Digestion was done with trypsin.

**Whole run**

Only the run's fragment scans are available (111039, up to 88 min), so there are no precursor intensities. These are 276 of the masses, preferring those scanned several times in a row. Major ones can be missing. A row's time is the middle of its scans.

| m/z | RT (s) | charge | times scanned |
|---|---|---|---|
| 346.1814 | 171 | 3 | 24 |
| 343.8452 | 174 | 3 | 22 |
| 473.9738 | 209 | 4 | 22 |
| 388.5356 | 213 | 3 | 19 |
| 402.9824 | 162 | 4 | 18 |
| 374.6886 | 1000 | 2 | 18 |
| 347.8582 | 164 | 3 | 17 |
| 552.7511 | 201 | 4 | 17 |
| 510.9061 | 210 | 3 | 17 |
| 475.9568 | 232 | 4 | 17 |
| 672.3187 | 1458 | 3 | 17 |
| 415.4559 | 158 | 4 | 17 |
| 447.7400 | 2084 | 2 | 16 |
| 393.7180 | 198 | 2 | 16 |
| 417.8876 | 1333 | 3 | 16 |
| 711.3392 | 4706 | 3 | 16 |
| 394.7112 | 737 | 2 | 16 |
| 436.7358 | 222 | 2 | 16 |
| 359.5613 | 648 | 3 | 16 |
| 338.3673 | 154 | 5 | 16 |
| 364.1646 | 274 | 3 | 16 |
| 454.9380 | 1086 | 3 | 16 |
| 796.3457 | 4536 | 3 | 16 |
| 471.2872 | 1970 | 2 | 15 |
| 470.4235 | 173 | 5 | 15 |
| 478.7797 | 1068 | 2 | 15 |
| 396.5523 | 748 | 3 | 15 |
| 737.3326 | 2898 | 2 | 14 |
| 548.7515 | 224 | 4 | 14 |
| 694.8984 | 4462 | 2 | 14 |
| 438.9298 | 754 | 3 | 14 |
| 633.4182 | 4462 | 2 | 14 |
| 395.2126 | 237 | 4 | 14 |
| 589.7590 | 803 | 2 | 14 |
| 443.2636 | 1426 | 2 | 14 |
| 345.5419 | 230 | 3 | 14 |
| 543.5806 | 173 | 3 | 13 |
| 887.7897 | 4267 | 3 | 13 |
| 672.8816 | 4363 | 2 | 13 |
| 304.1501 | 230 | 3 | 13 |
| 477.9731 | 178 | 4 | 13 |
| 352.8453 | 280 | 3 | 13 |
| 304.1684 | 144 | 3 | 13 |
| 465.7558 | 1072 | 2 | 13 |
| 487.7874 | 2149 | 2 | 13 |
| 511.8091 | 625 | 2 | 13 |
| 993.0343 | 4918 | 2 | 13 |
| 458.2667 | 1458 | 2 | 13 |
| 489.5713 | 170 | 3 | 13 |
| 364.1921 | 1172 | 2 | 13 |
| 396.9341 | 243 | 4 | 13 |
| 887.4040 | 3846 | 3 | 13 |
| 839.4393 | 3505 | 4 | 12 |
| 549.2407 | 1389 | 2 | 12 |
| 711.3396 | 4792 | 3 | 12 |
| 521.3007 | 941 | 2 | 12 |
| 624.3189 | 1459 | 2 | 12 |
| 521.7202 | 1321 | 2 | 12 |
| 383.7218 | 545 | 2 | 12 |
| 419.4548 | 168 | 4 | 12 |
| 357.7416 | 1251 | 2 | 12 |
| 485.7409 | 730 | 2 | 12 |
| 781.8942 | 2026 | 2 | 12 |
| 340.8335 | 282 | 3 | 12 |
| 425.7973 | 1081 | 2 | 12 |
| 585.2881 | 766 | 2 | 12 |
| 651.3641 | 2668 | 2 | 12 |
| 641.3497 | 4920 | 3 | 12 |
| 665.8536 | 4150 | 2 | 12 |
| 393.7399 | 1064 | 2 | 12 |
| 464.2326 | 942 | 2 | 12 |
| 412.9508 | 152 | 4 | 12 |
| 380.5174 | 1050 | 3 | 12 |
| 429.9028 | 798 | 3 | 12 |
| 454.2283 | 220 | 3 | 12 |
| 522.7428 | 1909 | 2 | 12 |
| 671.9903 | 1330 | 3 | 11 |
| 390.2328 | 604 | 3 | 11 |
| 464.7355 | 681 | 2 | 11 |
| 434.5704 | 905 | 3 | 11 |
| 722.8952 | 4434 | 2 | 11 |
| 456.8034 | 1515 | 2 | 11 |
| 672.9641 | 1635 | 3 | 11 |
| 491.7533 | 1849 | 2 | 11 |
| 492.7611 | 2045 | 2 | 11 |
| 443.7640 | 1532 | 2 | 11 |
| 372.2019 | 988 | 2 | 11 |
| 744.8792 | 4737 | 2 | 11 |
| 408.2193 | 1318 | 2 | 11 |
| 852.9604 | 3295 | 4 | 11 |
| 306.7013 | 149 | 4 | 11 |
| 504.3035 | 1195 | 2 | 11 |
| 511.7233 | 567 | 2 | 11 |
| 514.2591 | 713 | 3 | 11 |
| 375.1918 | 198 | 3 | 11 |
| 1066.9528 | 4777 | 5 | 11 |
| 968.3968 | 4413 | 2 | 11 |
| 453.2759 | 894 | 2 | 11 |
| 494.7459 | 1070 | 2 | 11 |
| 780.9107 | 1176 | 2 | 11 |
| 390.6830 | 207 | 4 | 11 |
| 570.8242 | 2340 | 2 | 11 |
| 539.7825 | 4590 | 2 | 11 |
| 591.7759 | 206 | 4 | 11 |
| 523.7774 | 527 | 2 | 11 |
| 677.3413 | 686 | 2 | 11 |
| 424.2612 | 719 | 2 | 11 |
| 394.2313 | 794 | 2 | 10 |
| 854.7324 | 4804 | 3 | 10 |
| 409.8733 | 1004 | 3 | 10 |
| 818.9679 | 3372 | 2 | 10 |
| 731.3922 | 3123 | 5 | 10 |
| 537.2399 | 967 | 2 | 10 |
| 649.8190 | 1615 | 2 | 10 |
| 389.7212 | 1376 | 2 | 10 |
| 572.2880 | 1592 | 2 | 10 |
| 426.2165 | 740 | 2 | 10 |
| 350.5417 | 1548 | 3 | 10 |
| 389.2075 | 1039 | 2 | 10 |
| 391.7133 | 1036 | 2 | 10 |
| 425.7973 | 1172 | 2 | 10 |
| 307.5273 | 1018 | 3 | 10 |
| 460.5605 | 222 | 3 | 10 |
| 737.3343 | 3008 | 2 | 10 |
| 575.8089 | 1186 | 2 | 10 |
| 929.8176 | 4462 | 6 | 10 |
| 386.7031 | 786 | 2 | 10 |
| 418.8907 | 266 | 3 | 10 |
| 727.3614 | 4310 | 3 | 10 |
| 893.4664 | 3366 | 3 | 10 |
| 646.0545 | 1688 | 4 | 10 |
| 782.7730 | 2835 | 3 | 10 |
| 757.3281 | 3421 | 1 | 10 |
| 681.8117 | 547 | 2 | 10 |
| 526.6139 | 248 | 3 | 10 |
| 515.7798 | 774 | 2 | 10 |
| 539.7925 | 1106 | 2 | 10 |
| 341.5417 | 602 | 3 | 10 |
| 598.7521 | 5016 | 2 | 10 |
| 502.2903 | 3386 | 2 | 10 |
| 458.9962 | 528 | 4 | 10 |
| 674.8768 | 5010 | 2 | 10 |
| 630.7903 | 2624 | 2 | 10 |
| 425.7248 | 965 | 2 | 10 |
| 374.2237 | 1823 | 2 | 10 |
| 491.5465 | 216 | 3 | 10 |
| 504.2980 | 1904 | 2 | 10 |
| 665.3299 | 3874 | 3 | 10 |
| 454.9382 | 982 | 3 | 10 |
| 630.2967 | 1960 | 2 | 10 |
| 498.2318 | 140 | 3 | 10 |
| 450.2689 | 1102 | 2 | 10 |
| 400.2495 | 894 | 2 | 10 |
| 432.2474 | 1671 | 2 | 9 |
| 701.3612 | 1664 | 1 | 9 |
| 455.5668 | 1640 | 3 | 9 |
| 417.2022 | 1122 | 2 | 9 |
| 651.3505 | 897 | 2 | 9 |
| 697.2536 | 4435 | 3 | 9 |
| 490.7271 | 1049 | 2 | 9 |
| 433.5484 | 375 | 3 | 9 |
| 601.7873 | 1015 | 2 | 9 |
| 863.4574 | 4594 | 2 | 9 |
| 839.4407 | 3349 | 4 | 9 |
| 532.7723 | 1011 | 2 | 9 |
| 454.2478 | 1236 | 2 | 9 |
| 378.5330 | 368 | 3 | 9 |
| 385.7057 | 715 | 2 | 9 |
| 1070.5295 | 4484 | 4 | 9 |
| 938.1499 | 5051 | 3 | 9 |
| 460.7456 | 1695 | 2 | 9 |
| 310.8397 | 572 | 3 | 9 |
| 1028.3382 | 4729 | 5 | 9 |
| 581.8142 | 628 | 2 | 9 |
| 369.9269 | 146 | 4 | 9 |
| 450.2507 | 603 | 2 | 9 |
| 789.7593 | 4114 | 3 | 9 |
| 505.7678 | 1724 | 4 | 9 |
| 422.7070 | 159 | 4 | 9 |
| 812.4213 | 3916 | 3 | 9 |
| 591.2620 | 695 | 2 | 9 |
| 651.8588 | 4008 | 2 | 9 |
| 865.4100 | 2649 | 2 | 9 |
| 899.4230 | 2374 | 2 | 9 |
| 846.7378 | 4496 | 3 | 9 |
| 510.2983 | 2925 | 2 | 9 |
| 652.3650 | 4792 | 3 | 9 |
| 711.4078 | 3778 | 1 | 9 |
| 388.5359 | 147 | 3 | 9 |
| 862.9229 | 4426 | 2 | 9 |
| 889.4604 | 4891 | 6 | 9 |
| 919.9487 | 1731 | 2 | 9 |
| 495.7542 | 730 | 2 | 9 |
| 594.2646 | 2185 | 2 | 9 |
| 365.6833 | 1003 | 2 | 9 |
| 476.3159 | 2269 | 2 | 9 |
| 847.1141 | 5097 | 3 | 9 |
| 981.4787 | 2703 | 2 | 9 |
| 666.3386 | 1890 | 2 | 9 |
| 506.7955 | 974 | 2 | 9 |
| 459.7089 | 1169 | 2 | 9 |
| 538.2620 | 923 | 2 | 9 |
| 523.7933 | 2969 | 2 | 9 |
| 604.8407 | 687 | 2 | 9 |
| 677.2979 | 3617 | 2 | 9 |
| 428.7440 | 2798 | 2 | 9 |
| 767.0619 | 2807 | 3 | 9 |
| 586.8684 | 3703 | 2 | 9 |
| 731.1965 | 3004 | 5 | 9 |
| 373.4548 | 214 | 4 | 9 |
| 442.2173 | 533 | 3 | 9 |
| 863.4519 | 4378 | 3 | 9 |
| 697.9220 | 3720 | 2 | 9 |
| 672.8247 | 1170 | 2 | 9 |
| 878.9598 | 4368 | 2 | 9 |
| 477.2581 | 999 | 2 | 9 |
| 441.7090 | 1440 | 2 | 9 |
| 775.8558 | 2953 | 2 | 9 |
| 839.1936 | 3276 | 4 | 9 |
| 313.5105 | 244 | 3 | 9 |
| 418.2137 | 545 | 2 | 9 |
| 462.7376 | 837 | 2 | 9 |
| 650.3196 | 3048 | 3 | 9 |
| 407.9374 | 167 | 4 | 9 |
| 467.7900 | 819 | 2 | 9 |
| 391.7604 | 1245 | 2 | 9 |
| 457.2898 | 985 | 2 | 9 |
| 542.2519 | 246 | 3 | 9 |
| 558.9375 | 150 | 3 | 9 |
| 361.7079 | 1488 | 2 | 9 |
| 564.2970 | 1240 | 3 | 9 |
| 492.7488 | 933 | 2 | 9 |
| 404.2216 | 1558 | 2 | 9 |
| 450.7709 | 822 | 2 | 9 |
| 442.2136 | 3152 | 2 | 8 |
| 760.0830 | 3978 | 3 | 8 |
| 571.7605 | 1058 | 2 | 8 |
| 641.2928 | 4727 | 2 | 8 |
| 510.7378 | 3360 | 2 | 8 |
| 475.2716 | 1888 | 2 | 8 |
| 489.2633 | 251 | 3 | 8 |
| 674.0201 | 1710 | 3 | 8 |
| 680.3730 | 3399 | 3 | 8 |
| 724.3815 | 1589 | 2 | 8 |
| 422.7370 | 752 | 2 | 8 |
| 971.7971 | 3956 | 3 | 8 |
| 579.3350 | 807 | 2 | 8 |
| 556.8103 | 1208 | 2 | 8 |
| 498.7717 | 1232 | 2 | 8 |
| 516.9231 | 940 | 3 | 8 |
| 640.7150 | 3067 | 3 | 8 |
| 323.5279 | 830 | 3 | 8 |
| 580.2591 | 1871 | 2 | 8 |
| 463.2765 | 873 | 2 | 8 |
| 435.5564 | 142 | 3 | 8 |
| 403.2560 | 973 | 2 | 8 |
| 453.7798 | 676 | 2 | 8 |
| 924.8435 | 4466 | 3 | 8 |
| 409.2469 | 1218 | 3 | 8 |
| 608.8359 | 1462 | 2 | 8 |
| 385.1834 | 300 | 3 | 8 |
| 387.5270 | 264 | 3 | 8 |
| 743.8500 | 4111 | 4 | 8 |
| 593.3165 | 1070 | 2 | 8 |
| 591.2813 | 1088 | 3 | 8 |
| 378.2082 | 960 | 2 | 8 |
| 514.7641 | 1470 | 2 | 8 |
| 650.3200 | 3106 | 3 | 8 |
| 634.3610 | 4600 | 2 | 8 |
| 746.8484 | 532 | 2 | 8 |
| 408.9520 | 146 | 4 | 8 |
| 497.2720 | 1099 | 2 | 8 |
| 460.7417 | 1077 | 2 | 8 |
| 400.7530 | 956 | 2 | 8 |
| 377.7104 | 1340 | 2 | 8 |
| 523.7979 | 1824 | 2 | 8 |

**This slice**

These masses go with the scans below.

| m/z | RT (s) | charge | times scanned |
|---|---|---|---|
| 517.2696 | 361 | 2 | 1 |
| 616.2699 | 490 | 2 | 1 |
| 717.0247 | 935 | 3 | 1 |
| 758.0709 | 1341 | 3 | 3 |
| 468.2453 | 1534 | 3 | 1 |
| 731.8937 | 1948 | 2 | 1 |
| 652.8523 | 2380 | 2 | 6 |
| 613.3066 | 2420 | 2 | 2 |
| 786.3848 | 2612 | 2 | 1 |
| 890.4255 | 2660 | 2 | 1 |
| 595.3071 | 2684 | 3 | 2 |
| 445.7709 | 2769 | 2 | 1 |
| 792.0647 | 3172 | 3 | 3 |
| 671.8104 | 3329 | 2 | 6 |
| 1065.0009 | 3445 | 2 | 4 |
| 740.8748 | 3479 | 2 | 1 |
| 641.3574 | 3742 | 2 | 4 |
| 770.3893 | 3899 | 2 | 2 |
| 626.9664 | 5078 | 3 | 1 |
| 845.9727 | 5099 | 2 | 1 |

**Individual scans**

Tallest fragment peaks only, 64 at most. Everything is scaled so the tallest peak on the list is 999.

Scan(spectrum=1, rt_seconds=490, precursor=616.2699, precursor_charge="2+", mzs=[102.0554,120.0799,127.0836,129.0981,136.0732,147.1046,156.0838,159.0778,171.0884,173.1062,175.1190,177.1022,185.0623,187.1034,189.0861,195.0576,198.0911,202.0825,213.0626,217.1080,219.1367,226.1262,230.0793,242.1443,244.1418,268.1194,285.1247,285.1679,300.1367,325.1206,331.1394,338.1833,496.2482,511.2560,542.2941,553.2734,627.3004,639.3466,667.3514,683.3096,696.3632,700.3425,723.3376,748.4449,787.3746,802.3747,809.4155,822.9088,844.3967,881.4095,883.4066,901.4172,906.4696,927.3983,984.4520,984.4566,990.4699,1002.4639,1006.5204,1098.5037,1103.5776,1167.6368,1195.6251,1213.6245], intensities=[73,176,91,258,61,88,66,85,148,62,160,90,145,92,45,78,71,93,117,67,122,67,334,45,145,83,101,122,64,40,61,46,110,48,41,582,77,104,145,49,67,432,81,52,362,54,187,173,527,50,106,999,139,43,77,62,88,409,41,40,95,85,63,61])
Identified fragments:
y1: 175.1190
y2: 338.1833
y4: 496.2482
y5: 553.2734
y6: 700.3425
y7: 787.3746
y8: 844.3967
y9: 901.4172
y10: 1002.4639
b2: 230.0793
y6-NH3: 683.3096
y9-H2O: 883.4066
y10-H2O: 984.4520
y11-H2O: 1098.5037
a2: 202.0825
TG internal: 159.0778
imm. F: 120.0799
Match: DNTGGSFGGTYR
Confidence: secure, 99%

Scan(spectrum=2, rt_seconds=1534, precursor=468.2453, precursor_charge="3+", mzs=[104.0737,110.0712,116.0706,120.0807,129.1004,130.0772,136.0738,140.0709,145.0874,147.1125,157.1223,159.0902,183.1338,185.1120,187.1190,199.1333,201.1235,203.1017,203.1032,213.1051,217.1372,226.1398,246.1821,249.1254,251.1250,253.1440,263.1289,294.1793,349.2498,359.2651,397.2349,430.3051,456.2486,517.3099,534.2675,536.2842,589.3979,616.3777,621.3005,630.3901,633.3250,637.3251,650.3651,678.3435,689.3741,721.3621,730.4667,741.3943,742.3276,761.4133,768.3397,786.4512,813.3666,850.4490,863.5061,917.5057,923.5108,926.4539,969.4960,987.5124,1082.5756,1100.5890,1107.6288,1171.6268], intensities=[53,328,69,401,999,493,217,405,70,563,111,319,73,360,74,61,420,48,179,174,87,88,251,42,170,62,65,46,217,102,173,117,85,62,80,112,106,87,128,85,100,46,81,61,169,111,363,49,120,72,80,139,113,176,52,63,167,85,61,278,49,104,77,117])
Identified fragments:
y1: 147.1125
y2: 246.1821
y3: 359.2651
y4: 430.3051
y5: 616.3777
y7: 850.4490
y8: 987.5124
y9: 1100.5890
y10: 1171.6268
y1-H2O: 129.1004
y7-CH4SO: 786.4512
y8-CH4SO: 923.5108
y8-H2O: 969.4960
y9-H2O: 1082.5756
y10-CH4SO: 1107.6288
b5-H2O: 534.2675
b6-H2O: 621.3005
b7-H2O: 768.3397
a2: 203.1032
imm. H: 110.0712
imm. W: 159.0902
Match: ETALHSM[+15.9949]WAIVK selected as M+1
Confidence: secure, 99%

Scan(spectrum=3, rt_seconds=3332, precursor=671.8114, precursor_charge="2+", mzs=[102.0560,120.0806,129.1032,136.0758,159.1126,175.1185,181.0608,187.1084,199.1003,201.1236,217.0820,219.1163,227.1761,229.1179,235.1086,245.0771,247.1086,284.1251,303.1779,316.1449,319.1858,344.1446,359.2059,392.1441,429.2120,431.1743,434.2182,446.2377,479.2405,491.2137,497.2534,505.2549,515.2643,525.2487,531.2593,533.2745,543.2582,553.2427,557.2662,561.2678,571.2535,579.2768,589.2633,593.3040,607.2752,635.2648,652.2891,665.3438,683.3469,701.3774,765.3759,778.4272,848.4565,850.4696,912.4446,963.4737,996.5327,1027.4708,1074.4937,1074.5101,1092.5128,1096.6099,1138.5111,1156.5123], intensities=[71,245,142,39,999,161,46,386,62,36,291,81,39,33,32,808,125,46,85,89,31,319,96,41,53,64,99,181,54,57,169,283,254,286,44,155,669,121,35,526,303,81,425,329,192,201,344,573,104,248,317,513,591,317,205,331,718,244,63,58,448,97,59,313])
Identified fragments:
y1: 175.1185
y2: 303.1779
y3: 434.2182
y4: 505.2549
y5: 652.2891
y6: 765.3759
y7: 912.4446
y8: 1027.4708
y9: 1156.5123
b2: 187.1084
b4: 431.1743
y5-NH3: 635.2648
y6-CH4SO: 701.3774
y8-CH4SO: 963.4737
y9-CH4SO: 1092.5128
y9-H2O: 1138.5111
a2: 159.1126
VED internal: 344.1446
EDF internal: 392.1441
VEDF internal: 491.2137
imm. E: 102.0560
imm. F: 120.0806
Match: SVEDFLM[+15.9949]AMQR
Confidence: secure, 99%

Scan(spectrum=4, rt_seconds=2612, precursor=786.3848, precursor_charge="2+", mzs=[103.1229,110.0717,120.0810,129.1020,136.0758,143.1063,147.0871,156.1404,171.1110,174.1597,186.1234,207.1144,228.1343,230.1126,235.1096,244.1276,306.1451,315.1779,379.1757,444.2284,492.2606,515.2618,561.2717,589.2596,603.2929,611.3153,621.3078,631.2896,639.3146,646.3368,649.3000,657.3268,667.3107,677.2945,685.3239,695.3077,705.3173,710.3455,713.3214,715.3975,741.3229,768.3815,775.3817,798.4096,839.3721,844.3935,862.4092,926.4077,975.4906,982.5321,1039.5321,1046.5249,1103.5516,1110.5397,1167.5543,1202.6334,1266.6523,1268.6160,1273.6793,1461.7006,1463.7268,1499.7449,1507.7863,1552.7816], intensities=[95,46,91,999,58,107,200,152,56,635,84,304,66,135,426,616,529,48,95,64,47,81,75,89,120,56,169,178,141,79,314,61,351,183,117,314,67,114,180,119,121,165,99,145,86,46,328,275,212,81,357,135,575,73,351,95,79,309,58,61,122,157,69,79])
Identified fragments:
y3: 379.1757
y4: 492.2606
y6: 710.3455
y7: 839.3721
y8: 926.4077
y10: 1110.5397
y11: 1167.5543
b2: 235.1096
b3: 306.1451
y3-CH4SO: 315.1779
y6-CH4SO: 646.3368
y7-CH4SO: 775.3817
y8-CH4SO: 862.4092
y9-CH4SO: 975.4906
y10-CH4SO: 1046.5249
y11-CH4SO: 1103.5516
b5-H2O: 444.2284
b6-H2O: 515.2618
a2: 207.1144
AVG internal: 228.1343
imm. F: 120.0810
Match: SFAVGALSEM[+15.9949]ALGM[+15.9949]R
Confidence: secure, 99%

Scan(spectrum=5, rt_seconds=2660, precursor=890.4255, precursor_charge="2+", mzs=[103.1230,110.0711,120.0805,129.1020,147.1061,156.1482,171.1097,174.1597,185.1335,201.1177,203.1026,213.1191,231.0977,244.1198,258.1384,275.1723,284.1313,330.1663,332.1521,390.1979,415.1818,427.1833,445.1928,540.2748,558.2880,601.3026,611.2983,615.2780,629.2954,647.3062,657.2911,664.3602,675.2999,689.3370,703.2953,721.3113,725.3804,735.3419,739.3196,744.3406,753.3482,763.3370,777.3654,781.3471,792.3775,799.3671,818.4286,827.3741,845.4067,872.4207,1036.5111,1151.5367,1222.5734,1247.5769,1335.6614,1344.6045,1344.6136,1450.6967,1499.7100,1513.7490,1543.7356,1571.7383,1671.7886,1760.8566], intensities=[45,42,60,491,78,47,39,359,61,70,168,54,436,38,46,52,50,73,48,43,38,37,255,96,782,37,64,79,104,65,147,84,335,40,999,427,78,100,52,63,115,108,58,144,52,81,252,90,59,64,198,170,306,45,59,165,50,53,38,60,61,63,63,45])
Identified fragments:
y2: 275.1723
y3: 390.1979
y9: 1036.5111
y10: 1151.5367
y12: 1335.6614
y13: 1450.6967
b2: 231.0977
b3: 330.1663
b4: 445.1928
b7: 744.3406
b11: 1222.5734
y1-H2O: 129.1020
y8-NH3: 872.4207
b4-H2O: 427.1833
b6-H2O: 611.2983
a2: 203.1026
DIAD internal: 415.1818
PAYPAD internal: 615.2780
imm. F: 120.0805
Match: TEVDIADFPAYPADQK
Confidence: secure, 99%

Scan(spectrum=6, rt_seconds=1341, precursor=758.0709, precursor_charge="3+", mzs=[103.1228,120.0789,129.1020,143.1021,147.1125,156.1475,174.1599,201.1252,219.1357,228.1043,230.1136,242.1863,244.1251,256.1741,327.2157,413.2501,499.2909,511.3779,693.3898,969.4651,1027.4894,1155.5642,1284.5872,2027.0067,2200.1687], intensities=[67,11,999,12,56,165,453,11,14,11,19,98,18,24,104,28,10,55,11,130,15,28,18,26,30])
Identified fragments: none
Match: no peptide assigned

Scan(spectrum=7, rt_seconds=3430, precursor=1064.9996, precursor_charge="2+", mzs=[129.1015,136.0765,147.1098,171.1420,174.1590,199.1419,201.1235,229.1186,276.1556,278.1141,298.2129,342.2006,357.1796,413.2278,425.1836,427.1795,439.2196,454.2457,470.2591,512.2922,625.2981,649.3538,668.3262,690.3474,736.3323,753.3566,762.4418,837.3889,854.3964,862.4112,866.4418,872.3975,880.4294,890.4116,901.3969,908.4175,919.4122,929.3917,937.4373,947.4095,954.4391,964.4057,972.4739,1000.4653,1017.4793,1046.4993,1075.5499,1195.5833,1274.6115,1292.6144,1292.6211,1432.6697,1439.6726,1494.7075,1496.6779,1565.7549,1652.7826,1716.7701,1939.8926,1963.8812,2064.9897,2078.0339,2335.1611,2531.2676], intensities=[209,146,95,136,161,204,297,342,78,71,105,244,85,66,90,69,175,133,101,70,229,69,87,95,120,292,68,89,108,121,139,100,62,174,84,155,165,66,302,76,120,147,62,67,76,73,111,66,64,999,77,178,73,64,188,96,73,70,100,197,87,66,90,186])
Identified fragments:
y2: 276.1556
y3: 439.2196
y4: 625.2981
y5: 753.3566
y6: 866.4418
y10: 1292.6144
y12: 1496.6779
y14: 1716.7701
b2: 229.1186
b3: 342.2006
b5: 470.2591
b7: 690.3474
b8: 837.3889
y1-H2O: 129.1015
y5-NH3: 736.3323
y10-H2O: 1274.6115
y12-CH4SO: 1432.6697
a2: 201.1235
GYG internal: 278.1141
ILA internal: 298.2129
PEEA internal: 427.1795
PEEAIQ internal: 668.3262
imm. Y: 136.0765
Match: DILAGYGM[+15.9949]PEEAIQWYEK
Confidence: secure, 99%

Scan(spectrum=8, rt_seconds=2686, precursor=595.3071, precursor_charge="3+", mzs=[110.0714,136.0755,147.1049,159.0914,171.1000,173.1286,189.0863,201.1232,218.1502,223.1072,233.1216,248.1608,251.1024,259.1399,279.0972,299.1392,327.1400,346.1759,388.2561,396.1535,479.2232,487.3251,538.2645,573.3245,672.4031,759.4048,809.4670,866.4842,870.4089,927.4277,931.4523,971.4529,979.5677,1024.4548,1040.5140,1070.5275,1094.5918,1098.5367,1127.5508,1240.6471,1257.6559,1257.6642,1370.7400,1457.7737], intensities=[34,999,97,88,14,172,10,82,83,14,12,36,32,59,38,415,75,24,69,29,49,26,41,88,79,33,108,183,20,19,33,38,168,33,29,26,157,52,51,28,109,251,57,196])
Identified fragments:
y2: 218.1502
y4: 388.2561
y5: 487.3251
y7: 672.4031
y8: 809.4670
y9: 866.4842
y10: 979.5677
y11: 1094.5918
y12: 1257.6559
y13: 1370.7400
y14: 1457.7737
y2-NH3: 201.1232
b3-H2O: 396.1535
a2: 299.1392
YS-CO internal: 223.1072
YS internal: 251.1024
YD internal: 279.0972
imm. H: 110.0714
imm. Y: 136.0755
Match: YYSIYDLGHNAVGLAK
Confidence: secure, 99%

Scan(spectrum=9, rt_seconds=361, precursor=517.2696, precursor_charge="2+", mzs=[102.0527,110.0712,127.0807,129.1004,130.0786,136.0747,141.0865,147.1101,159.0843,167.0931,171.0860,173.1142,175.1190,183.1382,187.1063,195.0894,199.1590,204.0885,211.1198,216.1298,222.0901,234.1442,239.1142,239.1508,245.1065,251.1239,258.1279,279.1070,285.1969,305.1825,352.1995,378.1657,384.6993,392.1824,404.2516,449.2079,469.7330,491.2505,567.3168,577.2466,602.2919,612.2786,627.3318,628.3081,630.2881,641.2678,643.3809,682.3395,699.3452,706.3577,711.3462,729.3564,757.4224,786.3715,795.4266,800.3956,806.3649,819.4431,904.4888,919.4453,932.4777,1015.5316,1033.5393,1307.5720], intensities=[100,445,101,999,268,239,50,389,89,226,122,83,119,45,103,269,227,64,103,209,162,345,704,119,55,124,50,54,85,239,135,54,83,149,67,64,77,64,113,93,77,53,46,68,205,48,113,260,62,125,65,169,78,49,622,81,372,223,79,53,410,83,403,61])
Identified fragments:
y1: 147.1101
y2: 234.1442
y3: 305.1825
y4: 404.2516
y5: 567.3168
y6: 682.3395
y7: 795.4266
y8: 932.4777
b2: 239.1142
b3: 352.1995
b5: 630.2881
b6: 729.3564
b7: 800.3956
b5-H2O: 612.2786
b6-H2O: 711.3462
a2: 211.1198
a5: 602.2919
precursor: 1033.5393
DYV internal: 378.1657
LDY internal: 392.1824
LDYV internal: 491.2505
imm. H: 110.0712
imm. Y: 136.0747
Match: THLDYVASK
Confidence: secure, 99%

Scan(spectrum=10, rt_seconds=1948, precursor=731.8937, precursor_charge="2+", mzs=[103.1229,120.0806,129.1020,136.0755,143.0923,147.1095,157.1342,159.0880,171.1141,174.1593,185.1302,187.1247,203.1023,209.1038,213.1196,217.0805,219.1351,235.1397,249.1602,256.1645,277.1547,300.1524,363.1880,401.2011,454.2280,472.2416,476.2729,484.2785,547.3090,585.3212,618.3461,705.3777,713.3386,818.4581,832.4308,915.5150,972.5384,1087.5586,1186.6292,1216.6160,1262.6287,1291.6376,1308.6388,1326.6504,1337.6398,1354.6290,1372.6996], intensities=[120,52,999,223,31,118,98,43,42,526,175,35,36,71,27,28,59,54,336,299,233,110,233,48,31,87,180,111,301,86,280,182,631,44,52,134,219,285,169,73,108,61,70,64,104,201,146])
Identified fragments:
y6: 618.3461
y7: 705.3777
y8: 818.4581
y9: 915.5150
y10: 972.5384
y11: 1087.5586
y12: 1186.6292
b2: 277.1547
y1-H2O: 129.1020
a2: 249.1602
PSVTS internal: 472.2416
imm. Y: 136.0755
Match: IYVDGPLSPSVTSK
Confidence: secure, 99%

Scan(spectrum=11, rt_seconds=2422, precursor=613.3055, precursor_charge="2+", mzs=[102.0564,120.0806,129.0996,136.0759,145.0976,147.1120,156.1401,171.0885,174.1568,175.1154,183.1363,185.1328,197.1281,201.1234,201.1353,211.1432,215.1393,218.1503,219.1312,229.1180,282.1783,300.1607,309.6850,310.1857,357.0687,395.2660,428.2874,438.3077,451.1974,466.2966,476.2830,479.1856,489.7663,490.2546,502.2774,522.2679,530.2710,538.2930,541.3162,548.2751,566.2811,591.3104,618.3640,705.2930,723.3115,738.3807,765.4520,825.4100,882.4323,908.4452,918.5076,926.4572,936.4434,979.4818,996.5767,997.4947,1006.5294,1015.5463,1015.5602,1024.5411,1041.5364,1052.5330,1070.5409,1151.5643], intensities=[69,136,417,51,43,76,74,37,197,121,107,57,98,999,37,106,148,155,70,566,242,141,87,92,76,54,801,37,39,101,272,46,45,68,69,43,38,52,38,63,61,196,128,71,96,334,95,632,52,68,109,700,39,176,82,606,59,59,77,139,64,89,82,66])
Identified fragments:
y4: 476.2830
y5: 591.3104
y6: 738.3807
y7: 825.4100
y8: 926.4572
y9: 997.4947
b2: 229.1180
y8-H2O: 908.4452
y9-H2O: 979.4818
a2: 201.1234
TI-H2O internal: 197.1281
TI internal: 215.1393
imm. F: 120.0806
Match: DLATSFDSTIR
Confidence: secure, 99%

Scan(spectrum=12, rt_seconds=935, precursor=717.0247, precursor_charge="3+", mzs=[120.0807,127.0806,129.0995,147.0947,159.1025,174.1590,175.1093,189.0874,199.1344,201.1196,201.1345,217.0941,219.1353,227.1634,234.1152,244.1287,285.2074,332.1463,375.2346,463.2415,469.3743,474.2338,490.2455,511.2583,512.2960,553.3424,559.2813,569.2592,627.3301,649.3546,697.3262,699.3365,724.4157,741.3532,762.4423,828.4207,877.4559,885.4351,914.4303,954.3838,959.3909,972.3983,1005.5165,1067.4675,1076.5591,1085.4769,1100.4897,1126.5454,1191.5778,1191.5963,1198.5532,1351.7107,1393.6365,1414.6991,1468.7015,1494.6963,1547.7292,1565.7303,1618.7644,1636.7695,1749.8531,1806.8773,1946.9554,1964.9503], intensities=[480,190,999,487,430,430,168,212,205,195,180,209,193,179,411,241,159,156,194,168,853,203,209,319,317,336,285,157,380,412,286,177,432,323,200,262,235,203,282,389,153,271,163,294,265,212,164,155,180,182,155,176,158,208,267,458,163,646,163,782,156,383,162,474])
Identified fragments:
y3: 375.2346
y4: 512.2960
y5: 649.3546
y6: 762.4423
y7: 877.4559
y8: 1005.5165
y9: 1076.5591
y10: 1191.5778
y12: 1393.6365
y12(2+): 697.3262
y13: 1494.6963
y14: 1565.7303
y15: 1636.7695
y16: 1749.8531
y17: 1806.8773
y19: 1964.9503
y14-H2O: 1547.7292
y15-H2O: 1618.7644
y19-H2O: 1946.9554
b13-H2O: 1126.5454
AAT internal: 244.1287
Match: AIGTGLAATSDDAQDIHHSIR
Confidence: secure, 99%

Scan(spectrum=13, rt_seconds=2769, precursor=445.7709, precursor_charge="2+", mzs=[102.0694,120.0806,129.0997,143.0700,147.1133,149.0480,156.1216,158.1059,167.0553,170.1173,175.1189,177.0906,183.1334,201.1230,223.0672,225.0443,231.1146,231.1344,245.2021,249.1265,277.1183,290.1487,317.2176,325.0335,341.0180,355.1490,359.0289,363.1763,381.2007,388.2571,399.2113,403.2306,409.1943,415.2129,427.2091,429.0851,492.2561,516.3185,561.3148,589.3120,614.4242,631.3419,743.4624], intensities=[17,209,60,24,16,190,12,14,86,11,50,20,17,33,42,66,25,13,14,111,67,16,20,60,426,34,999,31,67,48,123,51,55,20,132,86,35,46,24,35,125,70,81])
Identified fragments:
y1: 147.1133
y3: 317.2176
y4: 388.2571
y6: 614.4242
y7: 743.4624
b2: 277.1183
b6: 631.3419
a2: 249.1265
imm. F: 120.0806
Match: FELIAGLK
Confidence: secure, 99%

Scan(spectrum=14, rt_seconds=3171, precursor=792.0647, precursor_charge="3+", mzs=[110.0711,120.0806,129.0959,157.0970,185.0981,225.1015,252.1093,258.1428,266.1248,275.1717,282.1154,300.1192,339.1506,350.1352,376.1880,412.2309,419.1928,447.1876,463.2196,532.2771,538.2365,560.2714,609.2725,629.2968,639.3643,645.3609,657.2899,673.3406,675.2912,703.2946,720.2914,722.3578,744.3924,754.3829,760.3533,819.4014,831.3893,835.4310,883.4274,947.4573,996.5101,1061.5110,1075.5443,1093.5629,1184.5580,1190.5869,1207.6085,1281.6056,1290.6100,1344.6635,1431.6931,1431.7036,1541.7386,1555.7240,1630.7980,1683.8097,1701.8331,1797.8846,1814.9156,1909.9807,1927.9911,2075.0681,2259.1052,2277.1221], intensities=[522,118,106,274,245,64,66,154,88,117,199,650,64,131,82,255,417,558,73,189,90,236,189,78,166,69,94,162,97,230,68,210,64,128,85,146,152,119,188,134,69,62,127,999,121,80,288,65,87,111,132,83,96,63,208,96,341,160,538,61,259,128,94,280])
Identified fragments:
y2: 275.1717
y3: 412.2309
y6: 754.3829
y7: 883.4274
y8: 996.5101
y9: 1093.5629
y10: 1207.6085
y11: 1344.6635
y12: 1431.6931
y14: 1630.7980
y15: 1701.8331
y16: 1814.9156
y17: 1927.9911
y18: 2075.0681
y20: 2277.1221
b3: 300.1192
b4: 447.1876
b5: 560.2714
b7: 744.3924
y2-NH3: 258.1428
y9-H2O: 1075.5443
y10-NH3: 1190.5869
y13-H2O: 1541.7386
y15-H2O: 1683.8097
y16-NH3: 1797.8846
y17-H2O: 1909.9807
y20-H2O: 2259.1052
a2: 157.0970
a4: 419.1928
a5: 532.2771
HN internal: 252.1093
HQ internal: 266.1248
SDF internal: 350.1352
DFI internal: 376.1880
SDFI internal: 463.2196
imm. H: 110.0711
imm. F: 120.0806
Match: PSDFILAAQSHNPIEDNLHQK
Confidence: secure, 99%

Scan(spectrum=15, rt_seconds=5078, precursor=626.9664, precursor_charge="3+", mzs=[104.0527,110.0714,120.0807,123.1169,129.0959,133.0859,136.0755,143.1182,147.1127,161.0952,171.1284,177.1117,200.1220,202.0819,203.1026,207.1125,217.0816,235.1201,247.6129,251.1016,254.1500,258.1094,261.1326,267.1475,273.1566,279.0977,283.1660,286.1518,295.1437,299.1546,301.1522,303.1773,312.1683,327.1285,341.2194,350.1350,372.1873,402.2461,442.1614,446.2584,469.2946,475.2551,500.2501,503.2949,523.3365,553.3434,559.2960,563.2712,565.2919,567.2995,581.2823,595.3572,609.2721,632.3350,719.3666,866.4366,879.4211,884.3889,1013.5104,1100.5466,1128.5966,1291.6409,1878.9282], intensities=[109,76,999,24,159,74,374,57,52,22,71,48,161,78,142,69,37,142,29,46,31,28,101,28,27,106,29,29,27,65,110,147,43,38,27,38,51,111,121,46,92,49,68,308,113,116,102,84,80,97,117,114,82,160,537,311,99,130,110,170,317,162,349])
Identified fragments:
y3: 303.1773
y4: 402.2461
y5: 503.2949
y6: 632.3350
y7: 719.3666
y8: 866.4366
y9: 1013.5104
y10: 1100.5466
b2: 202.0819
b3: 301.1522
b4: 372.1873
b5: 500.2501
y3-NH3: 286.1518
a3: 273.1566
SE internal: 217.0816
FF-CO internal: 267.1475
FF internal: 295.1437
imm. M: 104.0527
imm. F: 120.0807
Match: NSVAQFMSFFSETVAGR selected as M+1
Confidence: secure, 99%

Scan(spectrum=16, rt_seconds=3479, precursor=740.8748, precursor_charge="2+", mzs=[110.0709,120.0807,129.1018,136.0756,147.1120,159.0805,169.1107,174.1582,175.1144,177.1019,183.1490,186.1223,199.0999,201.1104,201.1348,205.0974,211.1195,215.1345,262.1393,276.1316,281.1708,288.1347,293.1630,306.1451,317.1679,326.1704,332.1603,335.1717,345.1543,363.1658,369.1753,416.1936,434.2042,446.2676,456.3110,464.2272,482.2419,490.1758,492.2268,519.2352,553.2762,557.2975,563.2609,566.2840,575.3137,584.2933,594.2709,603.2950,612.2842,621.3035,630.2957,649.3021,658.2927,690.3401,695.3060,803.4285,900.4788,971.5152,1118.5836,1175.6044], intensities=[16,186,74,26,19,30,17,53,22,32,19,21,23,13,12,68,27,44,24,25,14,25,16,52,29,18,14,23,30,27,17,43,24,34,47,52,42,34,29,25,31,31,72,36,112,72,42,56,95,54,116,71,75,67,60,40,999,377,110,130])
Identified fragments:
y4: 446.2676
y5: 575.3137
y6: 690.3401
y7: 803.4285
y8: 900.4788
y9: 971.5152
y10: 1118.5836
y11: 1175.6044
b2: 205.0974
b3: 306.1451
b4: 363.1658
b3-H2O: 288.1347
b4-H2O: 345.1543
b5-H2O: 492.2268
b6-H2O: 563.2609
a2: 177.1019
a4: 335.1717
GFA internal: 276.1316
PLD internal: 326.1704
imm. F: 120.0807
Match: FGTGFAPLDEALSR
Confidence: secure, 99%

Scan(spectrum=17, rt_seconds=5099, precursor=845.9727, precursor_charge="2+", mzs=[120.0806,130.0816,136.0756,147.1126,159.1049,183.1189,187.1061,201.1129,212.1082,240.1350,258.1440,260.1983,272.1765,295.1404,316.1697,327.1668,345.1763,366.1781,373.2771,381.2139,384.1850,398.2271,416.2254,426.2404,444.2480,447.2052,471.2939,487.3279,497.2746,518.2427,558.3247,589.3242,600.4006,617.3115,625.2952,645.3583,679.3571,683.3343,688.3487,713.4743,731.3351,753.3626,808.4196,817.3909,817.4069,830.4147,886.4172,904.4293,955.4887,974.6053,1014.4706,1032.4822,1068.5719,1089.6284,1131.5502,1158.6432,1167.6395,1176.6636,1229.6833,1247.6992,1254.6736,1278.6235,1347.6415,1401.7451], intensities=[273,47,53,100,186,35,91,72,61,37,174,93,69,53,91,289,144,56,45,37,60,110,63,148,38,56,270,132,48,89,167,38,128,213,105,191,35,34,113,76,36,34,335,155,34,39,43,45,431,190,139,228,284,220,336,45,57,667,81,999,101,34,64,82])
Identified fragments:
y1: 147.1126
y2: 260.1983
y3: 373.2771
y4: 487.3279
y5: 600.4006
y8: 974.6053
y9: 1089.6284
y10: 1176.6636
y11: 1247.6992
b3: 258.1440
b4: 345.1763
b5: 444.2480
y10-H2O: 1158.6432
y11-H2O: 1229.6833
b3-H2O: 240.1350
b4-H2O: 327.1668
b5-H2O: 426.2404
b6-H2O: 497.2746
SV internal: 187.1061
imm. F: 120.0806
Match: SGISVASDFNLLNLLK
Confidence: secure, 99%
Likely co-fragmented peptide: WIM[+15.9949]AVAESQVFSVLFYSSPNLK, charge 3, m/z 844.77; its peaks: b3 447.2052, y4 471.2939, b4 518.2427, y5 558.3247, b5 617.3115, y6 645.3583, b6 688.3487, y7 808.4196, b7 817.3909, y8 955.4887, b9 1032.4822, y9 1068.5719, b10 1131.5502, y10 1167.6395, y11 1254.6736, b11 1278.6235, y12 1401.7451

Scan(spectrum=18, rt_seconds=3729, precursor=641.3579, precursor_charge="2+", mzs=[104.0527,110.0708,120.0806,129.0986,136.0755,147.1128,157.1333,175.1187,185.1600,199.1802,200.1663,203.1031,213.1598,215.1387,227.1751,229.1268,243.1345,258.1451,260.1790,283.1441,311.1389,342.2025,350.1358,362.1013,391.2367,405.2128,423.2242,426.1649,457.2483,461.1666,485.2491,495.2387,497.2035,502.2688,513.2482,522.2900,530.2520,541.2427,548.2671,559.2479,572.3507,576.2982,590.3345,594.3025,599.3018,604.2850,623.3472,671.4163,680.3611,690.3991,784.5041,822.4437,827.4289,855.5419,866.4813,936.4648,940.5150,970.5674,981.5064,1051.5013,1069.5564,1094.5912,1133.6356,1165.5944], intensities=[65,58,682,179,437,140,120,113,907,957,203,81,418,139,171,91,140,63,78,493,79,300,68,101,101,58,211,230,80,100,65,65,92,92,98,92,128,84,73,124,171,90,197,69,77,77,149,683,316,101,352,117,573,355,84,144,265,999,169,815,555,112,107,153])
Identified fragments:
y1: 147.1128
y3: 423.2242
y4: 522.2900
y6: 680.3611
y7: 827.4289
y8: 940.5150
y9: 1069.5564
b2: 213.1598
b3: 342.2025
y2-H2O: 258.1451
y3-H2O: 405.2128
imm. F: 120.0806
Match: VIEIFGTVFEK
Confidence: secure, 99%
Likely co-fragmented peptide: FYDAIVNALVR, charge 2, m/z 640.85; its peaks: y1 175.1187, b2 311.1389, b3 426.1649, b4 497.2035, y5 572.3507, y6 671.4163, y7 784.5041, y8 855.5419, y9 970.5674, y10 1133.6356

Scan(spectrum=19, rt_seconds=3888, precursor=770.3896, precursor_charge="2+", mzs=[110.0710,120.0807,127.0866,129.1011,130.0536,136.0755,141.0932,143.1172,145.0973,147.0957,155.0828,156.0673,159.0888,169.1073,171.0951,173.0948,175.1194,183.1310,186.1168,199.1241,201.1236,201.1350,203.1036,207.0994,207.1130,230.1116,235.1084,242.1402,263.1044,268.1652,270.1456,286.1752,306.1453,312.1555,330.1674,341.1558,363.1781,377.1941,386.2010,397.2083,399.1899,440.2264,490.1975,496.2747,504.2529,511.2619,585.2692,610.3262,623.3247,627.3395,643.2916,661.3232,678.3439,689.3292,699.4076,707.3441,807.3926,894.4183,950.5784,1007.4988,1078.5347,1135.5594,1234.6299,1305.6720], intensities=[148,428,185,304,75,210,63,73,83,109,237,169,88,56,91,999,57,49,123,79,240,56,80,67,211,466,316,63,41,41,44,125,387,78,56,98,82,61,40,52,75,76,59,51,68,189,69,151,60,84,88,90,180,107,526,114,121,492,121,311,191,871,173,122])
Relative to scan 4, the neutral mass is about 31.99 Da lighter. Shared peaks include scan 4's b2 and b3. Shifted by that mass: that scan's y6 to 678.3439, y7 to 807.3926, y8 to 894.4183, y10 to 1078.5347, y11 to 1135.5594.
Identified fragments:
y1: 175.1194
y3: 363.1781
y6: 678.3439
y7: 807.3926
y8: 894.4183
y9: 1007.4988
y9(2+): 504.2529
y10: 1078.5347
y11: 1135.5594
y13: 1305.6720
b2: 235.1084
b3: 306.1453
b13: 1234.6299
y6-NH3: 661.3232
a2: 207.1130
LSE-H2O internal: 312.1555
LSE internal: 330.1674
imm. F: 120.0807
Match: SFAVGALSEMALGMR
Confidence: secure, 99%

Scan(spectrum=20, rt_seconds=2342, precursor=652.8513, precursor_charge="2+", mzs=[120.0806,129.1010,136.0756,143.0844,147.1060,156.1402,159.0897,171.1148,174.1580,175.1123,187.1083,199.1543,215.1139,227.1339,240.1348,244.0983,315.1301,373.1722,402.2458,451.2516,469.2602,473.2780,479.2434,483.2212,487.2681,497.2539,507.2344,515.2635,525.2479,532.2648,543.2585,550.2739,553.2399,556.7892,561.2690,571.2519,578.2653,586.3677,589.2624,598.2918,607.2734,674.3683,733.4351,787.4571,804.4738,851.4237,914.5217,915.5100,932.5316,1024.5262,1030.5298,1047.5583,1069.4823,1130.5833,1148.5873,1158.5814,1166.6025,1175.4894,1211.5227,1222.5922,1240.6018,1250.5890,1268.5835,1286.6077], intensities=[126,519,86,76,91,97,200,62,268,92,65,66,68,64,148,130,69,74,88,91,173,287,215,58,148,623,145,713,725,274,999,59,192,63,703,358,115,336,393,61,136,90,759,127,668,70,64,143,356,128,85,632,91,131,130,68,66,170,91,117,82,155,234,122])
Identified fragments:
y3: 402.2458
y4: 473.2780
y5: 586.3677
y6: 733.4351
y7: 804.4738
y8: 932.5316
y9: 1047.5583
b4: 373.1722
b11: 1130.5833
y8-NH3: 915.5100
y9-NH3: 1030.5298
b3-H2O: 240.1348
b5-H2O: 483.2212
DQA internal: 315.1301
imm. F: 120.0806
Match: ASVDQAFLAQVR
Confidence: secure, 99%

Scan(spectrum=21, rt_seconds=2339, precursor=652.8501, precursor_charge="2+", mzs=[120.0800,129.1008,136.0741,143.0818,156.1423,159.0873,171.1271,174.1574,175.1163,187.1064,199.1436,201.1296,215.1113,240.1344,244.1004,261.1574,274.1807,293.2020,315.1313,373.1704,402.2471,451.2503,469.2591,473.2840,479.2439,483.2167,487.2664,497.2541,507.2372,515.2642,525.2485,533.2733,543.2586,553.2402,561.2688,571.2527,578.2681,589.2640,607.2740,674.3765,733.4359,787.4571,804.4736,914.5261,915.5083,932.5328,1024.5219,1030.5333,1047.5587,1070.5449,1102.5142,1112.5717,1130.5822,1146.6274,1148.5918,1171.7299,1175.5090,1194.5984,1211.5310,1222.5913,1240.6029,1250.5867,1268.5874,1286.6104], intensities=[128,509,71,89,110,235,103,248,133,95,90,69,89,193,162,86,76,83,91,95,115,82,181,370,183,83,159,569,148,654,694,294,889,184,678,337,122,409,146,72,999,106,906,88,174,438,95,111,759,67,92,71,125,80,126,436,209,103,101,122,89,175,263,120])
The same precursor as scan 20 and at about the same time. Recurring here: that scan's b4, b11, y3, y4, y6, y7, y8 and y9.
Identified fragments:
y1: 175.1163
y3: 402.2471
y4: 473.2840
y6: 733.4359
y7: 804.4736
y8: 932.5328
y9: 1047.5587
y10: 1146.6274
b4: 373.1704
b11: 1130.5822
y8-NH3: 915.5083
y9-NH3: 1030.5333
b3-H2O: 240.1344
b5-H2O: 483.2167
b11-H2O: 1112.5717
DQA internal: 315.1313
imm. F: 120.0800
Match: ASVDQAFLAQVR
Confidence: secure, 99%

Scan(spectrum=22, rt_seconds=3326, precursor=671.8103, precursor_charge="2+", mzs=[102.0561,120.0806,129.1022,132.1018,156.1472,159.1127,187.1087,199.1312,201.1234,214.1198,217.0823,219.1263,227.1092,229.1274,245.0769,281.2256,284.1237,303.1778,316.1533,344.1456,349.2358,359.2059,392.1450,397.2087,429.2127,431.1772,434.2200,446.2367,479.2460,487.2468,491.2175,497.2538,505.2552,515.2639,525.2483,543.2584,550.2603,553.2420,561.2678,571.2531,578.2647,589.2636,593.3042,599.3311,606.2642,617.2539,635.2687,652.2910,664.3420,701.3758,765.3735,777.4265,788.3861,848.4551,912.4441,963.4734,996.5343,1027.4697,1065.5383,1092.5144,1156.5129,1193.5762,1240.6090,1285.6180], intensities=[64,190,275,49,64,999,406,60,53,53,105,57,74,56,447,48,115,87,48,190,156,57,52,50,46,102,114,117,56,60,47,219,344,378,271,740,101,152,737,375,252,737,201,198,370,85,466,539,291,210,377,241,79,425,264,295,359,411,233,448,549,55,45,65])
Same precursor as scan 3 and at about the same time. Shared peaks include that scan's y2, y3, y4, y5, y6, y7, y8 and y9.
Identified fragments:
y2: 303.1778
y3: 434.2200
y4: 505.2552
y5: 652.2910
y6: 765.3735
y7: 912.4441
y8: 1027.4697
y9: 1156.5129
b2: 187.1087
b3: 316.1533
b4: 431.1772
y4-H2O: 487.2468
y5-NH3: 635.2687
y6-CH4SO: 701.3758
y8-CH4SO: 963.4734
y9-CH4SO: 1092.5144
a2: 159.1127
VED internal: 344.1456
EDF internal: 392.1450
VEDF internal: 491.2175
imm. E: 102.0561
imm. F: 120.0806
Match: SVEDFLM[+15.9949]AMQR
Confidence: secure, 98%

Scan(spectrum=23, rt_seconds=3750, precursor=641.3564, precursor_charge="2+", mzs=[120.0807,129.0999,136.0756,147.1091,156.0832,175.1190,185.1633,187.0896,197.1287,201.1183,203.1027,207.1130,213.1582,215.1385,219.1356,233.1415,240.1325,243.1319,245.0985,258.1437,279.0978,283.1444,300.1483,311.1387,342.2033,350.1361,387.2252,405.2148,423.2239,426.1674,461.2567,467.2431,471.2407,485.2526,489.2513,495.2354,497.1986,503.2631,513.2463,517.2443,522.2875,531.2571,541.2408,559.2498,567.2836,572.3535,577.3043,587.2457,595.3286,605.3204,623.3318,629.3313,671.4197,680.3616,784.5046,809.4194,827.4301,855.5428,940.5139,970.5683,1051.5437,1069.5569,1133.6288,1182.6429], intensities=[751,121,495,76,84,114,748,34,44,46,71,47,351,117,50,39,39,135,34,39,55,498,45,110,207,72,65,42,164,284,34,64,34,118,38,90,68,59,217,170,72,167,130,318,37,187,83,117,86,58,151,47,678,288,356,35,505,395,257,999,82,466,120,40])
Same precursor as scan 18 and at about the same time. The peaks in common include that scan's b2, b3, y3, y4, y6, y7, y8 and y9.
Identified fragments:
y3: 423.2239
y4: 522.2875
y6: 680.3616
y7: 827.4301
y8: 940.5139
y9: 1069.5569
y10: 1182.6429
b2: 213.1582
b3: 342.2033
y2-H2O: 258.1437
y3-H2O: 405.2148
y7-H2O: 809.4194
y9-H2O: 1051.5437
a2: 185.1633
imm. F: 120.0807
Match: VIEIFGTVFEK
Confidence: secure, 99%
Likely co-fragmented peptide: FYDAIVNALVR, charge 2, m/z 640.85; its peaks: y1 175.1190, b2 311.1387, b3 426.1674, y5 572.3535, y6 671.4197, y7 784.5046, y8 855.5428, y9 970.5683, y10 1133.6288

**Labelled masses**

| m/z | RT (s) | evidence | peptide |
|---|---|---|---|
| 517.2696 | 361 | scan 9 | THLDYVASK |
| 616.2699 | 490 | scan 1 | DNTGGSFGGTYR |
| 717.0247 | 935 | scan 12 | AIGTGLAATSDDAQDIHHSIR |
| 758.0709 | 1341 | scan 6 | not assigned |
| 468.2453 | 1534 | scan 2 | ETALHSM[+15.9949]WAIVK selected as M+1 |
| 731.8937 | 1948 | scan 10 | IYVDGPLSPSVTSK |
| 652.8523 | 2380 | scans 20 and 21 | ASVDQAFLAQVR |
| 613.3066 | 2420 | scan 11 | DLATSFDSTIR |
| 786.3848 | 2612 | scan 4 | SFAVGALSEM[+15.9949]ALGM[+15.9949]R |
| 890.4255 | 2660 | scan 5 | TEVDIADFPAYPADQK |
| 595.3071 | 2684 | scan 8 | YYSIYDLGHNAVGLAK |
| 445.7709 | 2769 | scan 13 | FELIAGLK |
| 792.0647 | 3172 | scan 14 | PSDFILAAQSHNPIEDNLHQK |
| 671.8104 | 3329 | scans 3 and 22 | SVEDFLM[+15.9949]AMQR |
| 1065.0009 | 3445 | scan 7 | DILAGYGM[+15.9949]PEEAIQWYEK |
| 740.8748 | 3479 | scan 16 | FGTGFAPLDEALSR |
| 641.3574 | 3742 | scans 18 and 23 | VIEIFGTVFEK |
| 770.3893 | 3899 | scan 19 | SFAVGALSEMALGMR |
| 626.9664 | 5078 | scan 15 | NSVAQFMSFFSETVAGR selected as M+1 |
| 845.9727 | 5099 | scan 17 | SGISVASDFNLLNLLK |